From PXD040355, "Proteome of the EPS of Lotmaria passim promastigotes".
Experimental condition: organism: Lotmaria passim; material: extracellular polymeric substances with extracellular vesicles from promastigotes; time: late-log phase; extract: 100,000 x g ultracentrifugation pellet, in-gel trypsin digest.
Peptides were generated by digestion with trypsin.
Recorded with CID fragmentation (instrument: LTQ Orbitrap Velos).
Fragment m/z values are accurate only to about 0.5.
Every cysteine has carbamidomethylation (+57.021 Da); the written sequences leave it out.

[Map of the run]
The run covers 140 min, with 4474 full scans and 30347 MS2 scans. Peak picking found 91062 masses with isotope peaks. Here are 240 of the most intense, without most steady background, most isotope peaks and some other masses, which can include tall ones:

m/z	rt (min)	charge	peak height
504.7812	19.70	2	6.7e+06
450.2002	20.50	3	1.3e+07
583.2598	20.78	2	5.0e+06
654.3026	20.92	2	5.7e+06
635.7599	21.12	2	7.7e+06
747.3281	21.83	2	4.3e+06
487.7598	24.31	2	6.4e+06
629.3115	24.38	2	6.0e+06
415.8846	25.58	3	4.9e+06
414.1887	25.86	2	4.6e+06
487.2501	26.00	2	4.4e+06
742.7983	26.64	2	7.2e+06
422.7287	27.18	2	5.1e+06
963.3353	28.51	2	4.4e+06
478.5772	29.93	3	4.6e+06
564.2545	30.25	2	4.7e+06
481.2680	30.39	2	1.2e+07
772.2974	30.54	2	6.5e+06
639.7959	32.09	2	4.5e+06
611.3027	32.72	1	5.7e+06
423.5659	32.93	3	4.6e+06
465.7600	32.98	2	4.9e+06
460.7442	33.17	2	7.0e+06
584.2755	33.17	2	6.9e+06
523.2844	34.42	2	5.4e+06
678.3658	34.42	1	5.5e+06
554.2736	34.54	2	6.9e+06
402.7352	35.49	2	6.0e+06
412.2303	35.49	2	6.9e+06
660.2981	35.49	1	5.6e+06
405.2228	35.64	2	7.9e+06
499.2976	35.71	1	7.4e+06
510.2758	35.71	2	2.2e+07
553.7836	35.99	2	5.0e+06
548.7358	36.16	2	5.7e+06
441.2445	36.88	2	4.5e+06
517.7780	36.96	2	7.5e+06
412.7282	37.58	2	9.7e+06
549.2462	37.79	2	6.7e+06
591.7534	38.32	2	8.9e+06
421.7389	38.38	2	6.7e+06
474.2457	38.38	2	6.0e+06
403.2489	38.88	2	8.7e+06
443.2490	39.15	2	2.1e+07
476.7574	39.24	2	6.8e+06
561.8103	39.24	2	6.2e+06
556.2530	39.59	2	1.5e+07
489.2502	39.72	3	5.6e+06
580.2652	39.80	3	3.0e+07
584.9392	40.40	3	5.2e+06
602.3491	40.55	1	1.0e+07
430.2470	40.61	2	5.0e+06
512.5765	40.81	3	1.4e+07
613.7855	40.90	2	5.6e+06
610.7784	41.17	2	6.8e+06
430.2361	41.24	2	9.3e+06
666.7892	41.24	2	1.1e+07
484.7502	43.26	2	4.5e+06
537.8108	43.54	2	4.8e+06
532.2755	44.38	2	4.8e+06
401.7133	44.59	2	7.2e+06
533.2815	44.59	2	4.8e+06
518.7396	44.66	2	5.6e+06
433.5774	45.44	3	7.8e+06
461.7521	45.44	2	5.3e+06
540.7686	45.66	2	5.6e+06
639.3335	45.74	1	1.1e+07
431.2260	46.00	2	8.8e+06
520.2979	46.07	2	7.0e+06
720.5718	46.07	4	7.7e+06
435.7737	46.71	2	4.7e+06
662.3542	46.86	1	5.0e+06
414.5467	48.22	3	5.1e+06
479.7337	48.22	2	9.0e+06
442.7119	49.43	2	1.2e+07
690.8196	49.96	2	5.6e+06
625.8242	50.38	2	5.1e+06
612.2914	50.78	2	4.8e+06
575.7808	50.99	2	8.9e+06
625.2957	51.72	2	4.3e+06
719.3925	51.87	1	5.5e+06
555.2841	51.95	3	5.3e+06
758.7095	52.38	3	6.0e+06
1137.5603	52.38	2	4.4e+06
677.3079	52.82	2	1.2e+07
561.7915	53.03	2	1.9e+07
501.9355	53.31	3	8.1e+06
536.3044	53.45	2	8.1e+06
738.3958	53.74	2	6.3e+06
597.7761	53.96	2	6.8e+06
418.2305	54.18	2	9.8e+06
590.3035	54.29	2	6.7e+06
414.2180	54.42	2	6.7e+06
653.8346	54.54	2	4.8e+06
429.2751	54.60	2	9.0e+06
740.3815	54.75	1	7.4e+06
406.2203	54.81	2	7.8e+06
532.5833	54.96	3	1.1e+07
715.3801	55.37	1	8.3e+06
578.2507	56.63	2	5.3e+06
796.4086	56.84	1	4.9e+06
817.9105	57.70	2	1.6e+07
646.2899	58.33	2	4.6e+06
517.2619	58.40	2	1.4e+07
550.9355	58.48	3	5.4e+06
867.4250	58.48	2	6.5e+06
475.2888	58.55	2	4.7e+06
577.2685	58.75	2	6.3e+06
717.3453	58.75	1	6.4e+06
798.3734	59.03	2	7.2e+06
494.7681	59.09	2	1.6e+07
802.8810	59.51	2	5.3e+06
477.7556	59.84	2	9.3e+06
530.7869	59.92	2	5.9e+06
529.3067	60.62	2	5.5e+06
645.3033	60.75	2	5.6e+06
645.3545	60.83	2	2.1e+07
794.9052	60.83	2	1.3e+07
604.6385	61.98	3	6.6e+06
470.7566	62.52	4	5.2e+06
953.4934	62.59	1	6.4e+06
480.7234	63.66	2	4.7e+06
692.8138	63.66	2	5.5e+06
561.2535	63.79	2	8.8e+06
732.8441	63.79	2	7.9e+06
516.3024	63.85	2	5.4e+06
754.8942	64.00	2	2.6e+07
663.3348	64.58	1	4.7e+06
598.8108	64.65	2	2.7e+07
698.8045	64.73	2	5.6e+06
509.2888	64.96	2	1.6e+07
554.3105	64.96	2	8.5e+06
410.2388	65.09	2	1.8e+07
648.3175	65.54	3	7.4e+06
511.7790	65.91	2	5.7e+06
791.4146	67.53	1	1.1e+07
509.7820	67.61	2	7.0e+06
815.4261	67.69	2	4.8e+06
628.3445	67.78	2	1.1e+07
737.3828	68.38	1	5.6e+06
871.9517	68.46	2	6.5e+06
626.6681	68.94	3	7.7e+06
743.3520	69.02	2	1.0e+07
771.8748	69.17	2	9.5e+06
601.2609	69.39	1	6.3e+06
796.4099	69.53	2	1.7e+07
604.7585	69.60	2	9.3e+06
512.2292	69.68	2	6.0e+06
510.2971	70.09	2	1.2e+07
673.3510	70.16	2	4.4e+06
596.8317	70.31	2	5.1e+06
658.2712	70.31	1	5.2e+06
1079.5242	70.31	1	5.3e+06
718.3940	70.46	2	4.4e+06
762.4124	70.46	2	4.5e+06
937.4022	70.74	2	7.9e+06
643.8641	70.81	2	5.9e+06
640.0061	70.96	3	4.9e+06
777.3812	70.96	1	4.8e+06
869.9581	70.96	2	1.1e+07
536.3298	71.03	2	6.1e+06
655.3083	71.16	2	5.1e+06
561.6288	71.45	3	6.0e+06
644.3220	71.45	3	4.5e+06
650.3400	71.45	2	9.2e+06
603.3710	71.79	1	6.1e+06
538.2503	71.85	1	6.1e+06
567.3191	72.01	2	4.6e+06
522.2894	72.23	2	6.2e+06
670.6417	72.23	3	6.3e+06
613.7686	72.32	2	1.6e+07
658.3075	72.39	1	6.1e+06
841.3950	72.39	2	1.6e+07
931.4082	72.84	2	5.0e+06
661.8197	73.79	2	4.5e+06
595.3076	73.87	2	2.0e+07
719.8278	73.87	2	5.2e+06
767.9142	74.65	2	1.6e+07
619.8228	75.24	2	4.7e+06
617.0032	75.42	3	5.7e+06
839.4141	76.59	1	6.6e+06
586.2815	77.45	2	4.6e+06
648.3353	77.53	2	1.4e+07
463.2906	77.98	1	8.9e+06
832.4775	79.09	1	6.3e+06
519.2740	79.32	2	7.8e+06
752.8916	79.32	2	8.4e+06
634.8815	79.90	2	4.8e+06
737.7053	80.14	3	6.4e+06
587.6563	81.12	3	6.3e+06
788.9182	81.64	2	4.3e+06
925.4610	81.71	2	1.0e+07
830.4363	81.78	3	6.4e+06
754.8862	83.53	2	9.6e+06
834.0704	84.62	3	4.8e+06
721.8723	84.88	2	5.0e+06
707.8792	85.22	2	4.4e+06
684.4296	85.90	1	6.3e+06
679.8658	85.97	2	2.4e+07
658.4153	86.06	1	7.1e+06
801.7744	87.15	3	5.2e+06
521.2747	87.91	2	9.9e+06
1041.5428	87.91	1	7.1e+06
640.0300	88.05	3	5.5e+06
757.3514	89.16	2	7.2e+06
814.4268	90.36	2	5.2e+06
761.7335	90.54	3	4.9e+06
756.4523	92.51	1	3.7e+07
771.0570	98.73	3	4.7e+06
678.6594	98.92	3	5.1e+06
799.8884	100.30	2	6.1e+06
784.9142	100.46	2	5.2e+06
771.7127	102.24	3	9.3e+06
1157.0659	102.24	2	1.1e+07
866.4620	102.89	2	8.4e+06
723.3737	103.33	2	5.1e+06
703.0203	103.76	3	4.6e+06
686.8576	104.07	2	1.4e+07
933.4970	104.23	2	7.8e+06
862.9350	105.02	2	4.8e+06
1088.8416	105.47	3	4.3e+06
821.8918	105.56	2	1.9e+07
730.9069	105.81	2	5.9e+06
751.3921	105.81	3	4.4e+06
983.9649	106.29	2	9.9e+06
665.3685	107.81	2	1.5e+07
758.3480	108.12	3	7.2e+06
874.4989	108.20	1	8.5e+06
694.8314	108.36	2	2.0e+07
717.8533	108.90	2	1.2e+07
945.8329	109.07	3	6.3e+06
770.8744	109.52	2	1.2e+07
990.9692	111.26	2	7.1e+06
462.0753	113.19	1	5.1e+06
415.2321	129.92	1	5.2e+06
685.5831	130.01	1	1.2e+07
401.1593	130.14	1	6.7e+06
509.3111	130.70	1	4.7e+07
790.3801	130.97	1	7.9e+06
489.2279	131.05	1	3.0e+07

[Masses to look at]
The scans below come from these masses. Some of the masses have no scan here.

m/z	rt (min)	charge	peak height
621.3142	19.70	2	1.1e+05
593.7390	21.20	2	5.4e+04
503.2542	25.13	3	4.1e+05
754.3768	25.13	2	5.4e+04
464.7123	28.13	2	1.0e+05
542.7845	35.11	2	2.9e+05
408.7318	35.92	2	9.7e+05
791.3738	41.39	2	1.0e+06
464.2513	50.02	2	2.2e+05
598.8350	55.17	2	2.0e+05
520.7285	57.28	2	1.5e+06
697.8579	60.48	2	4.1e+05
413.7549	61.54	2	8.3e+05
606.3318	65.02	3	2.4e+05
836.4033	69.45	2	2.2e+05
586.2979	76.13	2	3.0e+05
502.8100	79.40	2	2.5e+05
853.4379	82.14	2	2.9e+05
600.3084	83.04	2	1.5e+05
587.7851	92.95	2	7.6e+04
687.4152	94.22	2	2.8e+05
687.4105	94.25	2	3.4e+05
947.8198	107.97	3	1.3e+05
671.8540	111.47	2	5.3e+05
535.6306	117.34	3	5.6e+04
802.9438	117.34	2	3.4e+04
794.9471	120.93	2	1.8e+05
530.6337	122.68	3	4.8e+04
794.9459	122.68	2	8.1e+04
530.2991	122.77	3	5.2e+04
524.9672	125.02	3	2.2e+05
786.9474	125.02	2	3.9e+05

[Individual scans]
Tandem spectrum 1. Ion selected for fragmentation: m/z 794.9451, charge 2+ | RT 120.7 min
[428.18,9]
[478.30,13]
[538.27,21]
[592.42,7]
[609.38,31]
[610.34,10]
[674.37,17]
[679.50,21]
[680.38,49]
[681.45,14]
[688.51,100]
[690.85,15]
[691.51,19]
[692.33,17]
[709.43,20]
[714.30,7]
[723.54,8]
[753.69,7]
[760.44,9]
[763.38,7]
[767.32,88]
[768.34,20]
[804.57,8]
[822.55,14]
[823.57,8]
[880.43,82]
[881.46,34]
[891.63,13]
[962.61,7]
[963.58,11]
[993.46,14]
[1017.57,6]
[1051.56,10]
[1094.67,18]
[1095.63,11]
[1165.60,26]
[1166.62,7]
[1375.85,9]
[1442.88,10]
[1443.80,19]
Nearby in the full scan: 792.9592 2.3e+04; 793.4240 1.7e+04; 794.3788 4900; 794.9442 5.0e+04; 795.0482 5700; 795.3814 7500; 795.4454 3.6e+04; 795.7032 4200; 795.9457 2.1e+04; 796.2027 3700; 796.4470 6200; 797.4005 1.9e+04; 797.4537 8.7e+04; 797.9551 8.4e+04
Peak labels:
b_5-NH3 478.30
y_4 538.27
y_5-NH3 592.42
y_5 609.38
y_5+i 610.34
y_13-H2O(2+) 679.50
y_6 680.38
y_6+i 681.45
y_13(2+) 688.51
b_7-H2O 691.51
b_7 709.43
y_7 767.32
y_7+i 768.34
b_8-H2O 804.57
b_8 822.55
b_8+i 823.57
y_8 880.43
y_8+i 881.46
b_9-H2O 891.63
b_10-H2O 962.61
b_10-NH3 963.58
y_9 993.46
b_11 1051.56
y_10 1094.67
y_10+i 1095.63
y_11 1165.60
y_11+i 1166.62
y_13 1375.85
b_14 1442.88
Matches:
#1 VNPIATILSAAMM[Oxidation]LK | low
#2 VNPIATILSAAM[Oxidation]MLK | low

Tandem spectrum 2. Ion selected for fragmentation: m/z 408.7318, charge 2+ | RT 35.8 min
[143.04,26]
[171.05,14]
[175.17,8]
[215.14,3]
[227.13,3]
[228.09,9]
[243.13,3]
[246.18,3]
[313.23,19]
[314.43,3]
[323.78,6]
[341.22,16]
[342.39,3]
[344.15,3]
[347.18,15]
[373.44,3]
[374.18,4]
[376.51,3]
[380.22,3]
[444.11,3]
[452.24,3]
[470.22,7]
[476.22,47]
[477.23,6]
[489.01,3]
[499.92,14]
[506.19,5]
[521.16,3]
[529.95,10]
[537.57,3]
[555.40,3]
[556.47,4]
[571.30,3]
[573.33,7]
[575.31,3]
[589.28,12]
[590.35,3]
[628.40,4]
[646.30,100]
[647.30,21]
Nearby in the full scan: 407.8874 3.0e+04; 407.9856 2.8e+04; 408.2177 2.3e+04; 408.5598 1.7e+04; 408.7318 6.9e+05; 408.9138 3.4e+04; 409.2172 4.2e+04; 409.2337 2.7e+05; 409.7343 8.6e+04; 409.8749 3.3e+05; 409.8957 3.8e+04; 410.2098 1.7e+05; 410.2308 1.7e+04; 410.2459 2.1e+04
Peak labels:
a_2 143.04
b_2 171.05
y_1 175.17
b_3 228.09
y_2 246.18
a_4 313.23
b_4 341.22
y_3 347.18
y_7(2+) 380.22
b_5-H2O 452.24
b_5 470.22
y_4 476.22
y_4+i 477.23
y_5 589.28
y_5+i 590.35
y_6 646.30
y_6+i 647.30
Matches:
#1 GIGLETAR | high

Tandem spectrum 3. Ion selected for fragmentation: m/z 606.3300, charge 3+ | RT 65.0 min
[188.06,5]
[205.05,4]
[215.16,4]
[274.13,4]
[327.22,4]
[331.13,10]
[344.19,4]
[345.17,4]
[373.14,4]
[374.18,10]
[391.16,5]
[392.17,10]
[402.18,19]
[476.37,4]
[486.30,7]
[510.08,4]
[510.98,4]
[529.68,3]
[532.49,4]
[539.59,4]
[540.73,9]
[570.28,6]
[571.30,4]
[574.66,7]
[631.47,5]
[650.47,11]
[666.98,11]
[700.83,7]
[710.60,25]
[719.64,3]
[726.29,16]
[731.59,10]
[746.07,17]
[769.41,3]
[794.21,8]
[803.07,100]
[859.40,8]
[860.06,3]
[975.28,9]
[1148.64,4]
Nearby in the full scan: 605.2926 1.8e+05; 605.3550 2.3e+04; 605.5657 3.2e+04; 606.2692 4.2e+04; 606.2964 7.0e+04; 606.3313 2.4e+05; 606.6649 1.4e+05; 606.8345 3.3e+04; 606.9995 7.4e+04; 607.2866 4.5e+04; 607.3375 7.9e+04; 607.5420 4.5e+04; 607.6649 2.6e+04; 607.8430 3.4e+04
Peak labels:
b_3 327.22
y_3-H2O 344.19
b_11(2+) 540.73
y_10(2+) 574.66
y_11(2+) 631.47
y_12(2+) 666.98
y_13(2+) 710.60
y_14(2+) 746.07
y_15(2+) 803.07
y_16(2+) 859.40
y_10 1148.64
Matches:
#1 VLNASAIPEGQFIDSKK | fairly high

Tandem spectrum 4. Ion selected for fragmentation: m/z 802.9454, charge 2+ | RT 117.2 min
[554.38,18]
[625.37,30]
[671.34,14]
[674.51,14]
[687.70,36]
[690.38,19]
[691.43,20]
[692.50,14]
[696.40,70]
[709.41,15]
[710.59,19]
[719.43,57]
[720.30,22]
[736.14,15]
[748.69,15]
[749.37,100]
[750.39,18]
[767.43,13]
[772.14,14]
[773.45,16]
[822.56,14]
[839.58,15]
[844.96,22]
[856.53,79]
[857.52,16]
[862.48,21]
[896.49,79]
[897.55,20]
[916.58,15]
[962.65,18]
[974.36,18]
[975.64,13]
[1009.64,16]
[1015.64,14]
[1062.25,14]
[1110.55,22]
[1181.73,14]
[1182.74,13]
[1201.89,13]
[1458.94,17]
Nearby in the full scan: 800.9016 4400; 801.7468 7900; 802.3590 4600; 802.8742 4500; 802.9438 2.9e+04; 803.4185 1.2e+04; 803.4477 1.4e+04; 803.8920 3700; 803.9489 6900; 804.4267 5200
Peak labels:
y_4 554.38
y_5 625.37
y_13-H2O(2+) 687.70
b_7-H2O 691.43
y_6 696.40
b_7 709.41
b_8 822.56
y_8 896.49
y_8+i 897.55
b_10-H2O 962.65
y_9 1009.64
y_10 1110.55
y_11 1181.73
y_11+i 1182.74
b_14 1458.94
Matches:
#1 VNPIATILSAAM[Oxidation]M[Oxidation]LK | high

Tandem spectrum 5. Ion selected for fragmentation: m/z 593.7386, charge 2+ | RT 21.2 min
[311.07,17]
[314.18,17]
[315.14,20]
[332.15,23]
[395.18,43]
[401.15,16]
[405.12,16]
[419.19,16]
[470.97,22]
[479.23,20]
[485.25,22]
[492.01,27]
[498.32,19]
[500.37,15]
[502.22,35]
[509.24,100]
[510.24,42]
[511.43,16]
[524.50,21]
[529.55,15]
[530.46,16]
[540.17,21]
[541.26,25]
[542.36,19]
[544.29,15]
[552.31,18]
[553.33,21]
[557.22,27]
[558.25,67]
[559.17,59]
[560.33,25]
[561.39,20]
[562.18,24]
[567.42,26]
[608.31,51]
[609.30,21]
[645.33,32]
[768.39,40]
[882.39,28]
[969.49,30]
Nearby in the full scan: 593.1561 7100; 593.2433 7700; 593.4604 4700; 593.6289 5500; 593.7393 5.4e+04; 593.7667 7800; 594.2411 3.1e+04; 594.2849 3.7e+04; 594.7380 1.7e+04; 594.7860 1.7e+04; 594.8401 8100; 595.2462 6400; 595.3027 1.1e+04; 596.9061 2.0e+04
Peak labels:
y_3 395.18
b_4-H2O 401.15
b_4 419.19
y_8(2+) 485.25
y_4 509.24
y_4+i 510.24
b_5-NH3 562.18
y_5 608.31
y_5+i 609.30
y_6 768.39
y_7 882.39
y_8 969.49
Matches:
#1 CGSNCVNGYR | high

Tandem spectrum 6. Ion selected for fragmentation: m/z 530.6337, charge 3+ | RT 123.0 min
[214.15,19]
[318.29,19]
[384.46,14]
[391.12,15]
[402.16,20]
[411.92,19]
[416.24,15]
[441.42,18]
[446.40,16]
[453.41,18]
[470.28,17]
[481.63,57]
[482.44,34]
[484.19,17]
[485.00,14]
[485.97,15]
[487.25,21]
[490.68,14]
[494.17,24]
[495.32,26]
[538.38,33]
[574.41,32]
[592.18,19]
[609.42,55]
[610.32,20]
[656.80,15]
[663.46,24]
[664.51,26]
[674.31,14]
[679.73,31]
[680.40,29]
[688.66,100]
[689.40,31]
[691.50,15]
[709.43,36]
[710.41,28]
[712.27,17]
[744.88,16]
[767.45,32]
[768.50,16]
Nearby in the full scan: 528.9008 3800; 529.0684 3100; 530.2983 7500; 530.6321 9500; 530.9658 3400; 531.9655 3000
Peak labels:
b_2 214.15
y_7(2+) 384.46
b_8(2+) 411.92
b_9-H2O(2+) 446.40
b_5 495.32
y_4 538.38
y_5 609.42
y_5+i 610.32
y_6 680.40
y_13(2+) 688.66
b_7-H2O 691.50
b_7 709.43
y_7 767.45
y_7+i 768.50
Matches:
#1 VNPIATILSAAM[Oxidation]MLK with an M+1 precursor | medium
#2 VNPIATILSAAMM[Oxidation]LK with an M+1 precursor | very low

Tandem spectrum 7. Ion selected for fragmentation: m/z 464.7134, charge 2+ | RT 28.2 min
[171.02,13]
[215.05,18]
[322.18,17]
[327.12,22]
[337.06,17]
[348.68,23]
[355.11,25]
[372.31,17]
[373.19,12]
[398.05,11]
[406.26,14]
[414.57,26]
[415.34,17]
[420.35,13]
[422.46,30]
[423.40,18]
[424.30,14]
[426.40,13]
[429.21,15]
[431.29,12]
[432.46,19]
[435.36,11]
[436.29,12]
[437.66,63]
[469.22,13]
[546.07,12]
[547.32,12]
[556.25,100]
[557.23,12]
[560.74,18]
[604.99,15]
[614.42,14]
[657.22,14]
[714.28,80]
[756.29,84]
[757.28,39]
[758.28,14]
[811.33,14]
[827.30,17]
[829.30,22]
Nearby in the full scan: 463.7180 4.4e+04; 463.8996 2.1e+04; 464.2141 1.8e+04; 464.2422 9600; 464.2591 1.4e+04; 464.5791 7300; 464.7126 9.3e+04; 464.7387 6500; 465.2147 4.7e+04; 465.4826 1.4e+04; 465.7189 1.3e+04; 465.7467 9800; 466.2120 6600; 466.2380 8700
Peak labels: none made
Matches: no reliable match

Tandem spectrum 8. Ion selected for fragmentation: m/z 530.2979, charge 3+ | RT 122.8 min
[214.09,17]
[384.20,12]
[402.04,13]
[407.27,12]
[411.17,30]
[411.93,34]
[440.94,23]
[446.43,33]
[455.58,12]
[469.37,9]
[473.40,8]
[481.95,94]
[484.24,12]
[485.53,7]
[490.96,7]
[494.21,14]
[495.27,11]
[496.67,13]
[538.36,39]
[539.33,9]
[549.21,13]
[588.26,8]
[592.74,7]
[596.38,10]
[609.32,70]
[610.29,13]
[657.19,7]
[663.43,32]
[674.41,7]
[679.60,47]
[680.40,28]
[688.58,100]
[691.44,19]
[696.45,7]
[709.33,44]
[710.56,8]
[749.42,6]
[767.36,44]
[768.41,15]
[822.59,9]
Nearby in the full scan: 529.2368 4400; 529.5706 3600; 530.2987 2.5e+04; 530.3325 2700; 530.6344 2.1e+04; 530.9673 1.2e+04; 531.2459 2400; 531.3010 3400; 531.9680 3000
Compared with scan 4, the neutral mass is about 16.00 Da lighter. The peaks in common include that scan's b_7 and b_8. Shifted by that mass: that scan's y_4 to 538.36, y_5 to 609.32, y_6 to 680.40.
Peak labels:
b_2 214.09
y_7(2+) 384.20
y_3 407.27
b_8(2+) 411.93
y_8(2+) 440.94
b_9-H2O(2+) 446.43
b_9(2+) 455.58
b_10-H2O(2+) 481.95
b_10(2+) 490.96
y_4 538.36
y_4+i 539.33
b_6 596.38
y_5 609.32
y_5+i 610.29
y_6 680.40
y_13(2+) 688.58
b_7-H2O 691.44
b_7 709.33
y_7-H2O 749.42
y_7 767.36
y_7+i 768.41
b_8 822.59
Matches:
#1 VNPIATILSAAMM[Oxidation]LK | medium
#2 VNPIATILSAAM[Oxidation]MLK | very low

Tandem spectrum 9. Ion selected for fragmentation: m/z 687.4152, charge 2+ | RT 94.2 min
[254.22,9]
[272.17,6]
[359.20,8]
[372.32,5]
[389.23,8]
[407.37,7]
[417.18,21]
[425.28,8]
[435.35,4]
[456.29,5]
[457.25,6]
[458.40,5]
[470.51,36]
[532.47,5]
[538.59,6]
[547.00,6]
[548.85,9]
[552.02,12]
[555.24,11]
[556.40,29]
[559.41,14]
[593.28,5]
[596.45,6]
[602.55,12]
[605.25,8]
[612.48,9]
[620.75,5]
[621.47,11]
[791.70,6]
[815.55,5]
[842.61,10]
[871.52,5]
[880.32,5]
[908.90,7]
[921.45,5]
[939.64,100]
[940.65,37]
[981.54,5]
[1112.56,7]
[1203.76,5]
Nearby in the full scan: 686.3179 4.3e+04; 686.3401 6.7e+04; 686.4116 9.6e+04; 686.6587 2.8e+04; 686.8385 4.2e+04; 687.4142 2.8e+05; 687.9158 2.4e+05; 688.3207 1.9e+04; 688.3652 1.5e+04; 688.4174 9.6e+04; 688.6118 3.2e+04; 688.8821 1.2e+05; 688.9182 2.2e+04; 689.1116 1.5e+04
Peak labels:
b_3-H2O 254.22
b_3 272.17
y_3 359.20
a_4 407.37
b_4-H2O 417.18
b_4 435.35
y_9(2+) 470.51
b_5 532.47
y_10(2+) 552.02
y_5 559.41
y_11(2+) 602.55
b_8 815.55
y_8 842.61
y_9 939.64
y_9+i 940.65
y_11 1203.76
Matches:
#1 AVTYPGLLTVAIR | high

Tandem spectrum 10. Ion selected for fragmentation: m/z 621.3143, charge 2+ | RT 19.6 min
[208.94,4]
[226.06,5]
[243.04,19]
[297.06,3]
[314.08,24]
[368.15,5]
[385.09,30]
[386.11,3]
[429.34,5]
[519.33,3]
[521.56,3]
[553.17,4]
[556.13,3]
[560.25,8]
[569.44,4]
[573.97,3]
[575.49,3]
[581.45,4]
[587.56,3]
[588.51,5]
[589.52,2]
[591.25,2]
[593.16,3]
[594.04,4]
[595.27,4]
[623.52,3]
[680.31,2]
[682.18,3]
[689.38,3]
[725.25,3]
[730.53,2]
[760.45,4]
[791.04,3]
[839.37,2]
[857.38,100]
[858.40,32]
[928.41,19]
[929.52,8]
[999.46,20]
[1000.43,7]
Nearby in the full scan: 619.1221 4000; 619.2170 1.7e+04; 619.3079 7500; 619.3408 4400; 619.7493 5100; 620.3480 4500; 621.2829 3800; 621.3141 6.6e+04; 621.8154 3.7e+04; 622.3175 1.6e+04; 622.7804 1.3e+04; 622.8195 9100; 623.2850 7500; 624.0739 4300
Peak labels:
b_2-NH3 226.06
b_2 243.04
b_3-NH3 297.06
b_3 314.08
b_4-NH3 368.15
b_4 385.09
b_4+i 386.11
y_8(2+) 429.34
b_6 553.17
y_5 560.25
b_7 682.18
y_6 689.38
y_7 760.45
y_8 857.38
y_8+i 858.40
y_9 928.41
y_9+i 929.52
y_10 999.46
y_10+i 1000.43
Matches:
#1 NQAAPAEGQTVR | high

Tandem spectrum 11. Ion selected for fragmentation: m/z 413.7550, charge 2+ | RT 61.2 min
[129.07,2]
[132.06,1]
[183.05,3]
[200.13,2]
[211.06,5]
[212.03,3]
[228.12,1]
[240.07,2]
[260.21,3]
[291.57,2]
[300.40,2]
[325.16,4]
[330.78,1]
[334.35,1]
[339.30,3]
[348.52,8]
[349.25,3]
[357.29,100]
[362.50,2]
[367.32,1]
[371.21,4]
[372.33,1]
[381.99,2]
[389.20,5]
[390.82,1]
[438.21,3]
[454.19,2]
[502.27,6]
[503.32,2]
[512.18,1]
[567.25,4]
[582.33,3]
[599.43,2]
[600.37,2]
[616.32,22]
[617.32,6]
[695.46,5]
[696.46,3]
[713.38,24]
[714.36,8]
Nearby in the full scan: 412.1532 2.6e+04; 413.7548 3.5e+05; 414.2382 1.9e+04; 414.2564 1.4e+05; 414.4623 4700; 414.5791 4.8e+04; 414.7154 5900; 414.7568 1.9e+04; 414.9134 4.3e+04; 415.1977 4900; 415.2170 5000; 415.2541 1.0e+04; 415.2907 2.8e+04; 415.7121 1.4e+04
Peak labels:
y_1 132.06
b_2-NH3 211.06
y_2 260.21
b_3 325.16
b_6(2+) 348.52
y_3-H2O 371.21
y_3-H2O+i 372.33
y_3 389.20
b_4 438.21
y_4 502.27
y_4+i 503.32
b_5 567.25
y_5-NH3 582.33
Matches:
#1 NIPLEKI | fairly high
#2 INPLEKI | very low

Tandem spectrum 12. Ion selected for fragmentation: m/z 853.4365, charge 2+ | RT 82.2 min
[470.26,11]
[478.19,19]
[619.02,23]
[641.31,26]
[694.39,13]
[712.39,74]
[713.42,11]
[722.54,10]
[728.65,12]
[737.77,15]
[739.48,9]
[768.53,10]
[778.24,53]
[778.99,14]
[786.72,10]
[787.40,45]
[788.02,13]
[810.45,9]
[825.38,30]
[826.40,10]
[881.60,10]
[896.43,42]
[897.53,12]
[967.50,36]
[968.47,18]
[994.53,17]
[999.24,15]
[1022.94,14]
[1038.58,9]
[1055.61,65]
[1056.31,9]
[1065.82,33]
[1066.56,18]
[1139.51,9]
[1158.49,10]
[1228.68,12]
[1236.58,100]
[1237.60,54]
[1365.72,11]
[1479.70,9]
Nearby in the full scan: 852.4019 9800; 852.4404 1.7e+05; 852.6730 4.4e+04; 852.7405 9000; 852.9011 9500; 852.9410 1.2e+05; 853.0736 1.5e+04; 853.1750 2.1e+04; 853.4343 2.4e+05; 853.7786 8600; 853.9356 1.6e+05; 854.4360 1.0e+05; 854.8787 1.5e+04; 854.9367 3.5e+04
Peak labels:
b_4 470.26
y_4 478.19
y_12(2+) 619.02
y_5 641.31
y_6-H2O 694.39
y_6 712.39
y_6+i 713.42
b_7 739.48
y_15-H2O(2+) 788.02
b_8 810.45
y_7 825.38
y_7+i 826.40
b_9 881.60
y_8 896.43
y_8+i 897.53
y_9 967.50
y_9+i 968.47
b_10 994.53
y_10 1038.58
y_11 1139.51
b_12 1228.68
y_12 1236.58
y_12+i 1237.60
y_13 1365.72
y_14 1479.70
Matches:
#1 IINEPTAAAIAYGMDR | high

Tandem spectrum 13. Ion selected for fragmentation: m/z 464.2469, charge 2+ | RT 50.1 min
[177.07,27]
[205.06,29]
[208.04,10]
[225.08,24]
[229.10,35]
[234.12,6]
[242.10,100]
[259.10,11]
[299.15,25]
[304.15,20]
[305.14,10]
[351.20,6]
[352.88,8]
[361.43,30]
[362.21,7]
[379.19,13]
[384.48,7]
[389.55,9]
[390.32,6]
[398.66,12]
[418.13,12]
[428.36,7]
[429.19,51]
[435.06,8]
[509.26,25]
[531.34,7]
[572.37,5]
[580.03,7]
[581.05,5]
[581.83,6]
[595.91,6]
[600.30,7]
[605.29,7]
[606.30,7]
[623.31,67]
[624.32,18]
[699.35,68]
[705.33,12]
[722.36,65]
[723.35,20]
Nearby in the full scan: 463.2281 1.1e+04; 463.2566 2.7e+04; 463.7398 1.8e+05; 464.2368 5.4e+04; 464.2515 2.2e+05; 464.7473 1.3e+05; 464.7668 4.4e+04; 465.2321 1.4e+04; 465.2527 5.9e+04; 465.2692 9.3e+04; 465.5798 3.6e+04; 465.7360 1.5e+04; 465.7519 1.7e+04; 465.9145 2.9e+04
Peak labels:
a_2 177.07
b_2 205.06
y_2 234.12
b_3 304.15
y_3 305.14
b_4 418.13
y_5 509.26
y_6-NH3 606.30
y_6 623.31
y_6+i 624.32
y_7-NH3 705.33
y_7 722.36
y_7+i 723.35
Matches:
#1 GFVNGFASK with an M+1 precursor | fairly high

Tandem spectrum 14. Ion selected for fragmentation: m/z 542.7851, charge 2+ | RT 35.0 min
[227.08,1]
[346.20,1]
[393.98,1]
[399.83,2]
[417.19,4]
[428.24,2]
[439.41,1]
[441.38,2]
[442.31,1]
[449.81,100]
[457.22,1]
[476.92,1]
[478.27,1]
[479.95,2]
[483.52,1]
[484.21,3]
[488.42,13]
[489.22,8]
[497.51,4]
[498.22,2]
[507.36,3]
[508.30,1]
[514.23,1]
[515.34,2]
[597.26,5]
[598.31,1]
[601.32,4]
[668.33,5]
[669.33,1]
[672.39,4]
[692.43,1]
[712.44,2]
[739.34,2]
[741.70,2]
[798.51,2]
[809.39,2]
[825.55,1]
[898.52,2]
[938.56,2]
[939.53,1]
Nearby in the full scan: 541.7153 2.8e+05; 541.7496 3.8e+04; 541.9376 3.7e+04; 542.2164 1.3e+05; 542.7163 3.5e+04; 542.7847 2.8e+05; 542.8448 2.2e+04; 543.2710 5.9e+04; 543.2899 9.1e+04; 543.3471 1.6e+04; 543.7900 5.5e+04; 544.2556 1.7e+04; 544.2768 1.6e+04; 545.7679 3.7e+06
Peak labels:
y_3 346.20
y_4 417.19
y_9(2+) 449.81
b_5 484.21
y_5 488.42
y_10-H2O(2+) 498.22
y_10(2+) 507.36
b_6 597.26
b_6+i 598.31
y_6 601.32
b_7 668.33
b_7+i 669.33
y_7 672.39
b_8 739.34
y_9 898.52
Matches:
#1 ADPEAIAAAQK | high

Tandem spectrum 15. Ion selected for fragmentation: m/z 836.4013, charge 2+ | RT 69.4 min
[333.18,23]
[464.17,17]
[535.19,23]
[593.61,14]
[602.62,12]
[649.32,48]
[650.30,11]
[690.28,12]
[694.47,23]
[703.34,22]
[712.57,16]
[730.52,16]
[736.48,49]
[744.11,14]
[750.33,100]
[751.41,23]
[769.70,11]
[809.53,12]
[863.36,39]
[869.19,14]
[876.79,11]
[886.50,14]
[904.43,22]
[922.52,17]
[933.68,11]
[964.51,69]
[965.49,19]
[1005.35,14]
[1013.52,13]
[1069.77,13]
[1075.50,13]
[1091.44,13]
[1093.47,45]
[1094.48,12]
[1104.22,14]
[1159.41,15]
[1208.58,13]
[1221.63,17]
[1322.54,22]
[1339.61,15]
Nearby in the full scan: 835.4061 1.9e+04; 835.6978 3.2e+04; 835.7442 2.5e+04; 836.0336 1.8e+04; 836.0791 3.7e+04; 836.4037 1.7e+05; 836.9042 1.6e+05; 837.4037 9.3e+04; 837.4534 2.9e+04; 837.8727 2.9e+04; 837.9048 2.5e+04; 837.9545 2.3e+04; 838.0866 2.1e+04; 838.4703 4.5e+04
Peak labels:
y_3 333.18
y_4 464.17
y_5 535.19
y_6 649.32
y_6+i 650.30
b_6-H2O 690.28
y_13-H2O(2+) 703.34
y_13(2+) 712.57
y_7 750.33
y_7+i 751.41
y_8 863.36
b_8-H2O 904.43
b_8 922.52
y_9 964.51
y_9+i 965.49
y_10-H2O 1075.50
y_10 1093.47
y_10+i 1094.48
b_11 1208.58
y_11 1221.63
y_12 or b_12-NH3 1322.54
b_12 1339.61
Matches:
#1 TFTTQETLTNAMSAR | high

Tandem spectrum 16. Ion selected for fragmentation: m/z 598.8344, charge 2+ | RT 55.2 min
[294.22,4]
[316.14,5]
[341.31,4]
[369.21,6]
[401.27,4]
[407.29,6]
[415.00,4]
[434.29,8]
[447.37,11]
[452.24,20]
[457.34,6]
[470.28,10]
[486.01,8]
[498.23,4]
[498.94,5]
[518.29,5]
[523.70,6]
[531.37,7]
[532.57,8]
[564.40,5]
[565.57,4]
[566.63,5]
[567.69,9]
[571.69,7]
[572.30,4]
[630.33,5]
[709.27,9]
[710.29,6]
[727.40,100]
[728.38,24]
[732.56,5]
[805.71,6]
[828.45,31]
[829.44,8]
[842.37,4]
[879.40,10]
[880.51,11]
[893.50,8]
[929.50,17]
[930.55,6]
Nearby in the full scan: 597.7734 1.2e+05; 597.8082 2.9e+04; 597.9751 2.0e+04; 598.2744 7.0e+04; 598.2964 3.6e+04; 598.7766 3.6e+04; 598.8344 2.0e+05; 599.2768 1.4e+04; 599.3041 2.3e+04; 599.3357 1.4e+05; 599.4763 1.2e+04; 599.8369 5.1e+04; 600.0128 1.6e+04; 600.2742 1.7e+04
Peak labels:
a_4 341.31
b_4 369.21
b_5-H2O 452.24
y_4-NH3 457.34
b_5 470.28
y_5 531.37
y_6 630.33
y_7 727.40
y_7+i 728.38
y_8 828.45
y_8+i 829.44
y_9 929.50
y_9+i 930.55
Matches:
#1 GPLTTPVGEGIR | fairly high

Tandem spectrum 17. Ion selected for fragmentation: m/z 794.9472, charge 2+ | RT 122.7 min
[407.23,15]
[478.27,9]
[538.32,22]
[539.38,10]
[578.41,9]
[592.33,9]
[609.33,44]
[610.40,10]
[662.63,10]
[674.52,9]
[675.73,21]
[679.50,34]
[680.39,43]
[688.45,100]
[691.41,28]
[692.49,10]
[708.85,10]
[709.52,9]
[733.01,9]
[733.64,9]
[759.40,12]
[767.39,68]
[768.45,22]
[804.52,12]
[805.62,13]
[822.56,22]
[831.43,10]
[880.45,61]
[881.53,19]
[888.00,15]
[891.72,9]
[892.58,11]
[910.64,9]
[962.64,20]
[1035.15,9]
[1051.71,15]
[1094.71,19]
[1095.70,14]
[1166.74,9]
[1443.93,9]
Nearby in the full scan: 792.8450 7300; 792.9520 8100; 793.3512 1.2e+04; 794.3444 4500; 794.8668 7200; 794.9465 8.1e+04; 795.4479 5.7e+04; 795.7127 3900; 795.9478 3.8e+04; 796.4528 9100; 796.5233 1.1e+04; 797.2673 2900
Relative to scan 4, this peptide measures about 16.00 Da lighter. The peaks in common include that scan's b_7 and b_8. Shifted by that mass: scan 4's y_4 to 538.32, y_5 to 609.33, y_6 to 680.39, y_8 to 880.45, y_10 to 1094.71.
Peak labels:
y_3 or b_4-NH3 407.23
b_5-NH3 478.27
y_4 538.32
y_4+i 539.38
b_6-H2O 578.41
y_5-NH3 592.33
y_5 609.33
y_5+i 610.40
y_13-H2O(2+) 679.50
y_6 680.39
y_13(2+) 688.45
b_7-H2O 691.41
b_7-H2O+i 692.49
b_7 709.52
y_7 767.39
y_7+i 768.45
b_8-H2O 804.52
b_8-NH3 805.62
b_8 822.56
y_8 880.45
y_8+i 881.53
b_9-NH3 892.58
b_10-H2O 962.64
b_11 1051.71
y_10 1094.71
y_10+i 1095.70
Matches:
#1 VNPIATILSAAMM[Oxidation]LK | medium
#2 VNPIATILSAAM[Oxidation]MLK | very low

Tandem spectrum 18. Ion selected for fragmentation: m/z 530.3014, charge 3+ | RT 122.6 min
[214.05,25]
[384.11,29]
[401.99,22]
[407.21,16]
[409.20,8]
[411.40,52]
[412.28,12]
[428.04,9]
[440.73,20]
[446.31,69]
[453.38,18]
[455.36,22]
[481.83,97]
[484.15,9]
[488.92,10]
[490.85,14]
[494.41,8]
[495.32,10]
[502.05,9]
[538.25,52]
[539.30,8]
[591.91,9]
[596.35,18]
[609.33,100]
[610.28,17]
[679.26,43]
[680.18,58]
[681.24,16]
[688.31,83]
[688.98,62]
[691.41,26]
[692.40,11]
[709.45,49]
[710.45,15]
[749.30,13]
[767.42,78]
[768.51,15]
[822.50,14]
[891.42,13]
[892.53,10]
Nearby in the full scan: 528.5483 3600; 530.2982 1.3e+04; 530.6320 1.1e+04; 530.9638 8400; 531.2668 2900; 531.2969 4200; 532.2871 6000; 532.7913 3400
Relative to scan 4, this peptide measures about 15.99 Da lighter. Recurring here: that scan's b_7 and b_8. Shifted by that mass: that scan's y_4 to 538.25, y_5 to 609.33, y_6 to 680.18.
Peak labels:
b_2 214.05
y_7(2+) 384.11
y_3 407.21
y_8(2+) 440.73
b_9-H2O(2+) 446.31
b_9(2+) 455.36
b_10-H2O(2+) 481.83
b_10(2+) 490.85
b_5 495.32
y_4 538.25
y_4+i 539.30
b_12(2+) 591.91
b_6 596.35
y_5 609.33
y_5+i 610.28
y_6 680.18
y_6+i 681.24
y_13(2+) 688.31
b_7-H2O 691.41
b_7-H2O+i 692.40
b_7 709.45
b_7+i 710.45
y_7 767.42
y_7+i 768.51
b_8 822.50
Matches:
#1 VNPIATILSAAMM[Oxidation]LK | fairly high
#2 VNPIATILSAAM[Oxidation]MLK | very low

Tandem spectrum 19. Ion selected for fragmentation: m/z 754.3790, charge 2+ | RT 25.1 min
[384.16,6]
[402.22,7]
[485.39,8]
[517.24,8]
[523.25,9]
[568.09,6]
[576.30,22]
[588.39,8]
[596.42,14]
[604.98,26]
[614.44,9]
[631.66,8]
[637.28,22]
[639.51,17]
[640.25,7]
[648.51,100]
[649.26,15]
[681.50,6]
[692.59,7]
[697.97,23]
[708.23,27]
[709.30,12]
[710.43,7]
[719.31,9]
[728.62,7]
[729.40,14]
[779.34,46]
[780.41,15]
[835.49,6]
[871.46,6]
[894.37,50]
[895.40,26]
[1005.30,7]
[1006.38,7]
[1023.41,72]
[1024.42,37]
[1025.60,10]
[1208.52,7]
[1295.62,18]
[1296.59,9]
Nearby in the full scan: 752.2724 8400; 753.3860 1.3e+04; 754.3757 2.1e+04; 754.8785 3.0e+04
Peak labels:
b_5 485.39
y_4 523.25
y_10(2+) 576.30
b_6-H2O 596.42
y_11(2+) 604.98
b_6 614.44
y_5 637.28
y_12-H2O(2+) 639.51
y_12(2+) 648.51
y_13(2+) 697.97
y_6 708.23
y_6+i 709.30
b_7 729.40
y_7 779.34
y_7+i 780.41
b_9 871.46
y_8 894.37
y_8+i 895.40
y_9-H2O 1005.30
y_9 1023.41
y_9+i 1024.42
y_11 1208.52
y_12 1295.62
y_12+i 1296.59
Matches:
#1 LVSGKEDAANNYAR | high

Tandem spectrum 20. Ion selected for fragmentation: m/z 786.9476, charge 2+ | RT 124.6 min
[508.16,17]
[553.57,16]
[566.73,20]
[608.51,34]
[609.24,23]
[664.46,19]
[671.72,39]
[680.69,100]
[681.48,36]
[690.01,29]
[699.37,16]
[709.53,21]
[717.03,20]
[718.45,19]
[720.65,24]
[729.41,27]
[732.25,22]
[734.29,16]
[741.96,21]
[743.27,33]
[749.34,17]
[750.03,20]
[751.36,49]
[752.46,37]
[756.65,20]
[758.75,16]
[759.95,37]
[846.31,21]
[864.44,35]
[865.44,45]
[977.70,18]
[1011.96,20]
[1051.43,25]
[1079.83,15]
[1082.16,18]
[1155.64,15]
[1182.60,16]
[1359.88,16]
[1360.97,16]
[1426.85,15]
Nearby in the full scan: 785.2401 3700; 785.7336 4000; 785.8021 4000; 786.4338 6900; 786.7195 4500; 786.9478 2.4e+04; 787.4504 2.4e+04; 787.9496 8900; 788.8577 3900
Compared with scan 18, the neutral mass is about 16.00 Da lighter. Shared peaks include that scan's b_7. Shifted by that mass, divided by the ion's charge: scan 18's y_6 to 664.46, y_7 to 751.36, y_13(2+) to 680.69.
Peak labels:
y_6 664.46
y_13(2+) 680.69
b_7 709.53
y_7-NH3 734.29
y_7 751.36
y_8 864.44
y_9 977.70
b_11 1051.43
b_12 1182.60
y_13 1359.88
y_13+i 1360.97
b_14 1426.85
Matches:
#1 VNPIATILSAAMMLK | high

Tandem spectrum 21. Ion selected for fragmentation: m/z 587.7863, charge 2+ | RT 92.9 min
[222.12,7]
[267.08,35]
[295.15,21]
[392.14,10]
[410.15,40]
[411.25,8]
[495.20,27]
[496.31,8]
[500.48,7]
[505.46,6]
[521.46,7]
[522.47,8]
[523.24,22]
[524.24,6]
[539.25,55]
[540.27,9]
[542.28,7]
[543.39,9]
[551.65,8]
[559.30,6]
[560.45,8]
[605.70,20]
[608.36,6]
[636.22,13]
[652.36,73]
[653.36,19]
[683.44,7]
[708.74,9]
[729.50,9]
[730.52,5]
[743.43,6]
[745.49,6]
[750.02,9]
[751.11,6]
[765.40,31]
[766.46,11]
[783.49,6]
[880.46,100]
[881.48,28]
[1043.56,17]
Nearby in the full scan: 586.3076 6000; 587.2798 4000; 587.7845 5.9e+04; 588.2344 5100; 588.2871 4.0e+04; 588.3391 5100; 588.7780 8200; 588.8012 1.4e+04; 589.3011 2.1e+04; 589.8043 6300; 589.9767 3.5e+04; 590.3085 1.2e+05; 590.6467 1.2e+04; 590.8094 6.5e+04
Peak labels:
a_2 267.08
b_2 295.15
b_3-H2O or y_3 392.14
b_3 410.15
b_3+i 411.25
a_4 495.20
y_8(2+) 522.47
b_4 523.24
b_4+i 524.24
y_4 539.25
y_4+i 540.27
a_5 608.36
b_5 636.22
y_5 652.36
y_5+i 653.36
y_6 765.40
y_6+i 766.46
b_6 783.49
y_7 880.46
y_7+i 881.48
y_8 1043.56
Matches:
#1 MYDILFNMK | high

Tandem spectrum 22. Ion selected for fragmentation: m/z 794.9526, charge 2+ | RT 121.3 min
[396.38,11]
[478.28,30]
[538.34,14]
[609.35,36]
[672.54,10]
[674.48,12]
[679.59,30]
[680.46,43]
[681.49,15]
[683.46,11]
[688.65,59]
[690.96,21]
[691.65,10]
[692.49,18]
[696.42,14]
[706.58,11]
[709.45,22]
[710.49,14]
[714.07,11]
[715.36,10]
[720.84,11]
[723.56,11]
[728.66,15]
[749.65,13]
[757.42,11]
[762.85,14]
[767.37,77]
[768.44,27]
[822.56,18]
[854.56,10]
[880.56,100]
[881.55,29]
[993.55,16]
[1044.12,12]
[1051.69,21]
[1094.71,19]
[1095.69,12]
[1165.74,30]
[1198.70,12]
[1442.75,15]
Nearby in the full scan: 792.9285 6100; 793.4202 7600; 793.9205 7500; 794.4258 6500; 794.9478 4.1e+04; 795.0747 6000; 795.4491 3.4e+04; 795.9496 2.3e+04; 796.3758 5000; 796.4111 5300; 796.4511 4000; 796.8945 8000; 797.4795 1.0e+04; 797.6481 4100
Same neutral mass as scan 18, in a different charge state. A modification may sit on another residue here, which would move the fragments between the two sites. Shared peaks include scan 18's b_7, b_8, y_4, y_5, y_6, y_7 and y_13(2+).
Peak labels:
a_4 396.38
b_5-NH3 478.28
y_4 538.34
y_5 609.35
y_6 680.46
y_6+i 681.49
y_13(2+) 688.65
b_7-NH3 692.49
b_7 709.45
y_7 767.37
y_7+i 768.44
b_8 822.56
y_8 880.56
y_8+i 881.55
y_9 993.55
b_11 1051.69
y_10 1094.71
y_10+i 1095.69
y_11 1165.74
b_12 1198.70
b_14 1442.75
Matches:
#1 VNPIATILSAAM[Oxidation]MLK | low
#2 VNPIATILSAAMM[Oxidation]LK | very low

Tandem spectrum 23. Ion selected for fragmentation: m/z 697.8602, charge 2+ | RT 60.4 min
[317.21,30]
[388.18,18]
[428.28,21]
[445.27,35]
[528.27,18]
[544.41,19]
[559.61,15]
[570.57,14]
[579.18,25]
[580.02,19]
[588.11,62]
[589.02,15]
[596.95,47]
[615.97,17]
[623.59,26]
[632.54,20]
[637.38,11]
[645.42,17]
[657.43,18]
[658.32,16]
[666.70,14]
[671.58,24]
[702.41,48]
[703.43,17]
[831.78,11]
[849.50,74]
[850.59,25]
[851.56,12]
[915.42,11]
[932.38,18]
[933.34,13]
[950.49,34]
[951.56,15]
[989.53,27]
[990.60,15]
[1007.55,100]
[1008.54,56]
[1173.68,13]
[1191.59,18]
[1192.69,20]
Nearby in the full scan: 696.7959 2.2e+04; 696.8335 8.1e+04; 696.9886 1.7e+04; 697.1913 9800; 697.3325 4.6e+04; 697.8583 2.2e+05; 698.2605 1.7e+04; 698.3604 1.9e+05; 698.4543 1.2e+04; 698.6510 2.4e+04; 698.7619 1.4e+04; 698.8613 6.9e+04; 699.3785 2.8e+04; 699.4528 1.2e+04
Peak labels:
y_3 317.21
b_4 388.18
y_4-NH3 or b_5-NH3 428.28
y_4 445.27
b_6-H2O 528.27
y_5 544.41
y_12(2+) 596.95
y_13(2+) 632.54
y_6 645.42
y_7 702.41
y_7+i 703.43
y_8 849.50
y_8+i 850.59
b_10-H2O 932.38
b_10-H2O+i 933.34
y_9 950.49
y_9+i 951.56
y_10-H2O 989.53
y_10-H2O+i 990.60
y_10 1007.55
y_10+i 1008.54
b_12-H2O 1173.68
b_12 1191.59
y_12 1192.69
Matches:
#1 MAGQGTFGTVQLGK | high

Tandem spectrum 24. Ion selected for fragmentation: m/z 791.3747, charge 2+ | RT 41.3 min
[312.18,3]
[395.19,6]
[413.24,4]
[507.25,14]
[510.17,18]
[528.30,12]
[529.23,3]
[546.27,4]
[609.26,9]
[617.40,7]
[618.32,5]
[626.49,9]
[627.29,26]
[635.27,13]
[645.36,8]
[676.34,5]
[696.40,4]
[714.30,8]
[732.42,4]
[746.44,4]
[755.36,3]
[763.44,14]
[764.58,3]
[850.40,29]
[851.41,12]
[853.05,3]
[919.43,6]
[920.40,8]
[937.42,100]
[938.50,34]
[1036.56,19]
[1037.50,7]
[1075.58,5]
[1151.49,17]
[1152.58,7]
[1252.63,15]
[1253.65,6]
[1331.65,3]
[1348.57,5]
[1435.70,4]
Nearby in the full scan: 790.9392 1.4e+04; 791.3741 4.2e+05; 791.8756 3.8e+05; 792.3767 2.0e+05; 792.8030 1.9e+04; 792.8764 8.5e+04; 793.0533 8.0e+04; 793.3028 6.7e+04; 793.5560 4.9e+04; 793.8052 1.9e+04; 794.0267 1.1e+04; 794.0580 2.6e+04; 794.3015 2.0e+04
Peak labels:
b_3-H2O 312.18
b_4-H2O 413.24
y_4 507.25
b_5-H2O 528.30
b_5 546.27
b_6-H2O 627.29
y_5 635.27
b_6 645.36
y_12(2+) 676.34
b_7-H2O 714.30
b_7 732.42
y_6-NH3 746.44
y_6 763.44
y_6+i 764.58
y_7 850.40
y_7+i 851.41
y_8-NH3 920.40
y_8 937.42
y_8+i 938.50
y_9 1036.56
y_9+i 1037.50
b_10 1075.58
y_10 1151.49
y_10+i 1152.58
y_11 1252.63
y_11+i 1253.65
b_12-NH3 1331.65
b_12 1348.57
Matches:
#1 ETVTDVSSQQCLSK | high

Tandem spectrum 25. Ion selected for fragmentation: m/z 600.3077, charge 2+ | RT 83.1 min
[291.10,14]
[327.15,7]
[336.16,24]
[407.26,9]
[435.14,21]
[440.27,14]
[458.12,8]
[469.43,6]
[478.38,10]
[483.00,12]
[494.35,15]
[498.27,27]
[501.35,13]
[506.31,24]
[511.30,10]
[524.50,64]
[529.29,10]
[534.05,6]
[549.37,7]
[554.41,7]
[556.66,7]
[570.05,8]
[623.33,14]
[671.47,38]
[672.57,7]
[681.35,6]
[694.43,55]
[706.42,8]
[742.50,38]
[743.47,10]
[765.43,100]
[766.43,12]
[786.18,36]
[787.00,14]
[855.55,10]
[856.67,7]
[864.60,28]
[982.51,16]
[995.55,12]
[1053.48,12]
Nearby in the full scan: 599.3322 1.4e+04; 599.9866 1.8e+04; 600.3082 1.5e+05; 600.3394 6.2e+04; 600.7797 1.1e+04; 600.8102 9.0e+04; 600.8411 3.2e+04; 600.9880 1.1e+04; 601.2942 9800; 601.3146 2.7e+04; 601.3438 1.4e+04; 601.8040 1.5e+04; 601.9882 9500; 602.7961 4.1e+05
Peak labels:
b_3 336.16
a_4 407.26
b_4 435.14
y_4 494.35
y_9(2+) 498.27
b_5 506.31
a_6 549.37
y_5 623.33
y_6 694.43
b_7 706.42
y_7 765.43
y_7+i 766.43
y_8 864.60
b_9 982.51
y_9 995.55
b_10 1053.48
Matches:
#1 GFMVAAEYLAK | high

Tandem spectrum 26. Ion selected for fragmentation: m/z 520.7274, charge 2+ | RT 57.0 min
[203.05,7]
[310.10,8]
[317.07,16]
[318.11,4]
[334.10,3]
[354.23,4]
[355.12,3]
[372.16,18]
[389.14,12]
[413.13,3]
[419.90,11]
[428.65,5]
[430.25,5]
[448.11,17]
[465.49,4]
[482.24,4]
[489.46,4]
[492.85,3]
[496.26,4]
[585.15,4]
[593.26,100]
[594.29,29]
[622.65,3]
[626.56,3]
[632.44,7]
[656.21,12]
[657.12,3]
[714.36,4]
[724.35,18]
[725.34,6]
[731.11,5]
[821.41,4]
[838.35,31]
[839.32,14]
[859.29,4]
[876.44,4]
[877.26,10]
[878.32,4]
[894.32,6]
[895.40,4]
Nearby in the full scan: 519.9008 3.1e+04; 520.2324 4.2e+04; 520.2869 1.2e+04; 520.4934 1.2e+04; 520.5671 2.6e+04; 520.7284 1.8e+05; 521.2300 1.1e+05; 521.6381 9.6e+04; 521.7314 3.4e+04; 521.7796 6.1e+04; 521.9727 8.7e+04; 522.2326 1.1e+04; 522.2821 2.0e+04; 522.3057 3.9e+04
Peak labels:
b_2 203.05
y_2 310.10
b_3 317.07
y_6(2+) 419.90
b_4-H2O 430.25
b_4 448.11
y_3 496.26
y_4 593.26
y_4+i 594.29
b_6-NH3 714.36
y_5 724.35
y_5+i 725.34
b_6 731.11
y_6-NH3 821.41
y_6 838.35
y_6+i 839.32
b_7-H2O 876.44
b_7-NH3 877.26
b_7-NH3+i 878.32
b_7 894.32
b_7+i 895.40
Matches:
#1 SDNMPWYK | high

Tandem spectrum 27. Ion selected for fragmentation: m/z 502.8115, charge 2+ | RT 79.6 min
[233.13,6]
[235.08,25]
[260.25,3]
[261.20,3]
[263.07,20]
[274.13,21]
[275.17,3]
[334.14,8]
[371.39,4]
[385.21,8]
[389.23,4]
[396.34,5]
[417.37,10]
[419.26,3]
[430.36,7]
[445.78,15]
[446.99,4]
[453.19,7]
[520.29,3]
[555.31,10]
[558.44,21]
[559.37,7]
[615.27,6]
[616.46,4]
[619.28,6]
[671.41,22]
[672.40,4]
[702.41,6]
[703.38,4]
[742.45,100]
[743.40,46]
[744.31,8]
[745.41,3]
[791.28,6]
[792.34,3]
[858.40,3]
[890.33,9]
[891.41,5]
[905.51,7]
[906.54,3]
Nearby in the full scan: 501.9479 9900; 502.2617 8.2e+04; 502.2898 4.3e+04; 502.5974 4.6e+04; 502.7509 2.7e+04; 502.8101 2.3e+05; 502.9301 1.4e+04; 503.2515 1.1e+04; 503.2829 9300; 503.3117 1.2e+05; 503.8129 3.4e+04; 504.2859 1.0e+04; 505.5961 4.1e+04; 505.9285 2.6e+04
Peak labels:
a_2 235.08
y_2 260.25
b_2 263.07
b_3 334.14
a_4 419.26
y_4 430.36
y_5 558.44
y_5+i 559.37
b_6-NH3 615.27
y_6 671.41
y_6+i 672.40
y_7 742.45
y_7+i 743.40
b_7 745.41
b_8 858.40
y_8 905.51
y_8+i 906.54
Matches:
#1 VYALQGLLK | high

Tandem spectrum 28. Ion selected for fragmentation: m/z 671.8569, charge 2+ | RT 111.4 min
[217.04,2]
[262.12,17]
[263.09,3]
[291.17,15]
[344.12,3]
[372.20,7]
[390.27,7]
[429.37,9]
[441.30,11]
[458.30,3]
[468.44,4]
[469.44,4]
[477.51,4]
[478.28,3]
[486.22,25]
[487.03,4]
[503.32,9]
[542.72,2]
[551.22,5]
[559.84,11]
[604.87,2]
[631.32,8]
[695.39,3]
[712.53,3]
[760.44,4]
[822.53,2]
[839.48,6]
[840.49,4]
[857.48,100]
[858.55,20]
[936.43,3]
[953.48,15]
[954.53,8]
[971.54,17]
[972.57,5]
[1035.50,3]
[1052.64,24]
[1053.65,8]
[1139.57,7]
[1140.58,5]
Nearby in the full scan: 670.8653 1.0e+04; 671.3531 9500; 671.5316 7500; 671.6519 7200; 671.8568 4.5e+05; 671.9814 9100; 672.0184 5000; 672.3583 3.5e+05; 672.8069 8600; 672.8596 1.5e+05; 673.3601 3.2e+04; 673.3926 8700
Peak labels:
y_3 291.17
a_3 344.12
y_4 390.27
y_8(2+) 429.37
a_4 458.30
b_4 486.22
b_4+i 487.03
y_5 503.32
y_10(2+) 559.84
y_6 631.32
b_6-NH3 695.39
y_7 760.44
b_7-H2O 822.53
y_8-H2O 839.48
y_8 857.48
y_8+i 858.55
b_8-NH3 936.43
b_8 953.48
y_9 971.54
y_9+i 972.57
b_9-NH3 1035.50
b_9 1052.64
b_9+i 1053.65
b_10 1139.57
b_10+i 1140.58
Matches:
#1 [Gln->pyro-Glu]-QLFNPEQLVSGK | high

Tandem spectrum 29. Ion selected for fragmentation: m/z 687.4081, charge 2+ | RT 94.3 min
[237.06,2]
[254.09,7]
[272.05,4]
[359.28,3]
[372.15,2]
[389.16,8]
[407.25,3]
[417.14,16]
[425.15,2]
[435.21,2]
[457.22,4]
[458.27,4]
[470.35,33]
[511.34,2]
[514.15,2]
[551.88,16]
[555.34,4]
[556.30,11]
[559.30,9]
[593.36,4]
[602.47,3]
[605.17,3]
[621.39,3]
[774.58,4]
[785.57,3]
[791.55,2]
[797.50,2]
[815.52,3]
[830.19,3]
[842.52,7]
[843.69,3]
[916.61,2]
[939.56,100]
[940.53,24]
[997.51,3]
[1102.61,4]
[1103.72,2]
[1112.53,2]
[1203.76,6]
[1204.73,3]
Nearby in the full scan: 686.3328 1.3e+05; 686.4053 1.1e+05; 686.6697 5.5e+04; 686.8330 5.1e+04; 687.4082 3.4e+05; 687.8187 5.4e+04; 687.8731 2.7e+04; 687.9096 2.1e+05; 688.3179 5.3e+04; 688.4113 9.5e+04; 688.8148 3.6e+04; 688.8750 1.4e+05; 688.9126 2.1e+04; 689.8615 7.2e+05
The same precursor as scan 9 and at about the same time. Shared peaks include scan 9's y_3, y_5, y_8, y_9, y_9(2+), y_10(2+), y_11 and y_11(2+).
Peak labels:
b_3-H2O 254.09
b_3 272.05
y_3 359.28
a_4 407.25
b_4-H2O 417.14
b_4 435.21
y_4 458.27
y_9(2+) 470.35
b_5-H2O 514.15
y_10(2+) 551.88
y_5 559.30
y_11-H2O(2+) 593.36
y_11(2+) 602.47
y_7 785.57
b_8-H2O 797.50
b_8 815.52
y_8 842.52
y_8+i 843.69
b_9 916.61
y_9 939.56
y_9+i 940.53
b_10-H2O 997.51
y_10 1102.61
y_10+i 1103.72
y_11 1203.76
y_11+i 1204.73
Matches:
#1 AVTYPGLLTVAIR | high

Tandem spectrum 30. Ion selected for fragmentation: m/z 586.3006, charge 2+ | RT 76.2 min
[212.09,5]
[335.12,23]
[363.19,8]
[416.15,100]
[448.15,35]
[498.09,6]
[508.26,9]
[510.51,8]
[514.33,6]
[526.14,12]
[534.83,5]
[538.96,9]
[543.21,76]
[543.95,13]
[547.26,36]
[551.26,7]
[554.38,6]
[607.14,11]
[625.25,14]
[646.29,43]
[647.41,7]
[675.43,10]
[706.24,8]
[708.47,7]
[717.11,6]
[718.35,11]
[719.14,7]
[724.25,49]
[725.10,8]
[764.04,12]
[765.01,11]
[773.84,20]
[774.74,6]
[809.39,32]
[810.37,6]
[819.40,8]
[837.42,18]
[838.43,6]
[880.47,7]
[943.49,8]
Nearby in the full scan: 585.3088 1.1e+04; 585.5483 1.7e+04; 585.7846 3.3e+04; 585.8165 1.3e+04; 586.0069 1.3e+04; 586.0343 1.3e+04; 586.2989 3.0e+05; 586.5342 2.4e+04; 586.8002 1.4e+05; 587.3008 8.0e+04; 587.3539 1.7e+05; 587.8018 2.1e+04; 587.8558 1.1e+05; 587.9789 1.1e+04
Peak labels:
y_2 335.12
b_4 363.19
y_3 448.15
b_5-H2O 508.26
y_8(2+) 514.33
b_5 526.14
y_4 547.26
b_6 625.25
y_5 646.29
y_5+i 647.41
b_7-H2O 706.24
b_7 724.25
b_7+i 725.10
y_6 809.39
y_6+i 810.37
b_8-H2O 819.40
b_8 837.42
b_8+i 838.43
y_7 880.47
Matches:
#1 GSFAYVVLCR | high

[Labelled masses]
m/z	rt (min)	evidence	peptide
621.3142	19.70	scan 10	NQAAPAEGQTVR
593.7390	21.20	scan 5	CGSNCVNGYR
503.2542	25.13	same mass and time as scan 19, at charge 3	LVSGKEDAANNYAR
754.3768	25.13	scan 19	LVSGKEDAANNYAR
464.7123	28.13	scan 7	unknown
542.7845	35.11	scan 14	ADPEAIAAAQK
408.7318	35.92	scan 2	GIGLETAR
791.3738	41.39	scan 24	ETVTDVSSQQCLSK
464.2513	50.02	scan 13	GFVNGFASK with an M+1 precursor
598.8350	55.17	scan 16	GPLTTPVGEGIR
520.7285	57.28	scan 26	SDNMPWYK
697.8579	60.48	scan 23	MAGQGTFGTVQLGK
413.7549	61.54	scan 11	NIPLEKI
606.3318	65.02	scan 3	VLNASAIPEGQFIDSKK
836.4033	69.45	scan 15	TFTTQETLTNAMSAR
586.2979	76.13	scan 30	GSFAYVVLCR
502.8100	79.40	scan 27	VYALQGLLK
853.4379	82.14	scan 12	IINEPTAAAIAYGMDR
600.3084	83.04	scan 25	GFMVAAEYLAK
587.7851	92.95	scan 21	MYDILFNMK
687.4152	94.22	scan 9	AVTYPGLLTVAIR
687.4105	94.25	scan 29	AVTYPGLLTVAIR
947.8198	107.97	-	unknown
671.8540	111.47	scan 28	[Gln->pyro-Glu]-QLFNPEQLVSGK
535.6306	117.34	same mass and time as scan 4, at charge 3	VNPIATILSAAM[Oxidation]M[Oxidation]LK
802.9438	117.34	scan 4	VNPIATILSAAM[Oxidation]M[Oxidation]LK
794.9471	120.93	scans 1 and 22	VNPIATILSAAMM[Oxidation]LK (site uncertain)
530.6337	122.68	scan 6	VNPIATILSAAM[Oxidation]MLK with an M+1 precursor (site uncertain)
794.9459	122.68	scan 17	VNPIATILSAAMM[Oxidation]LK (site uncertain)
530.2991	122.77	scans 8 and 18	VNPIATILSAAMM[Oxidation]LK (site uncertain)
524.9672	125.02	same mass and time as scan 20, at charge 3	VNPIATILSAAMMLK
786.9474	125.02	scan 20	VNPIATILSAAMMLK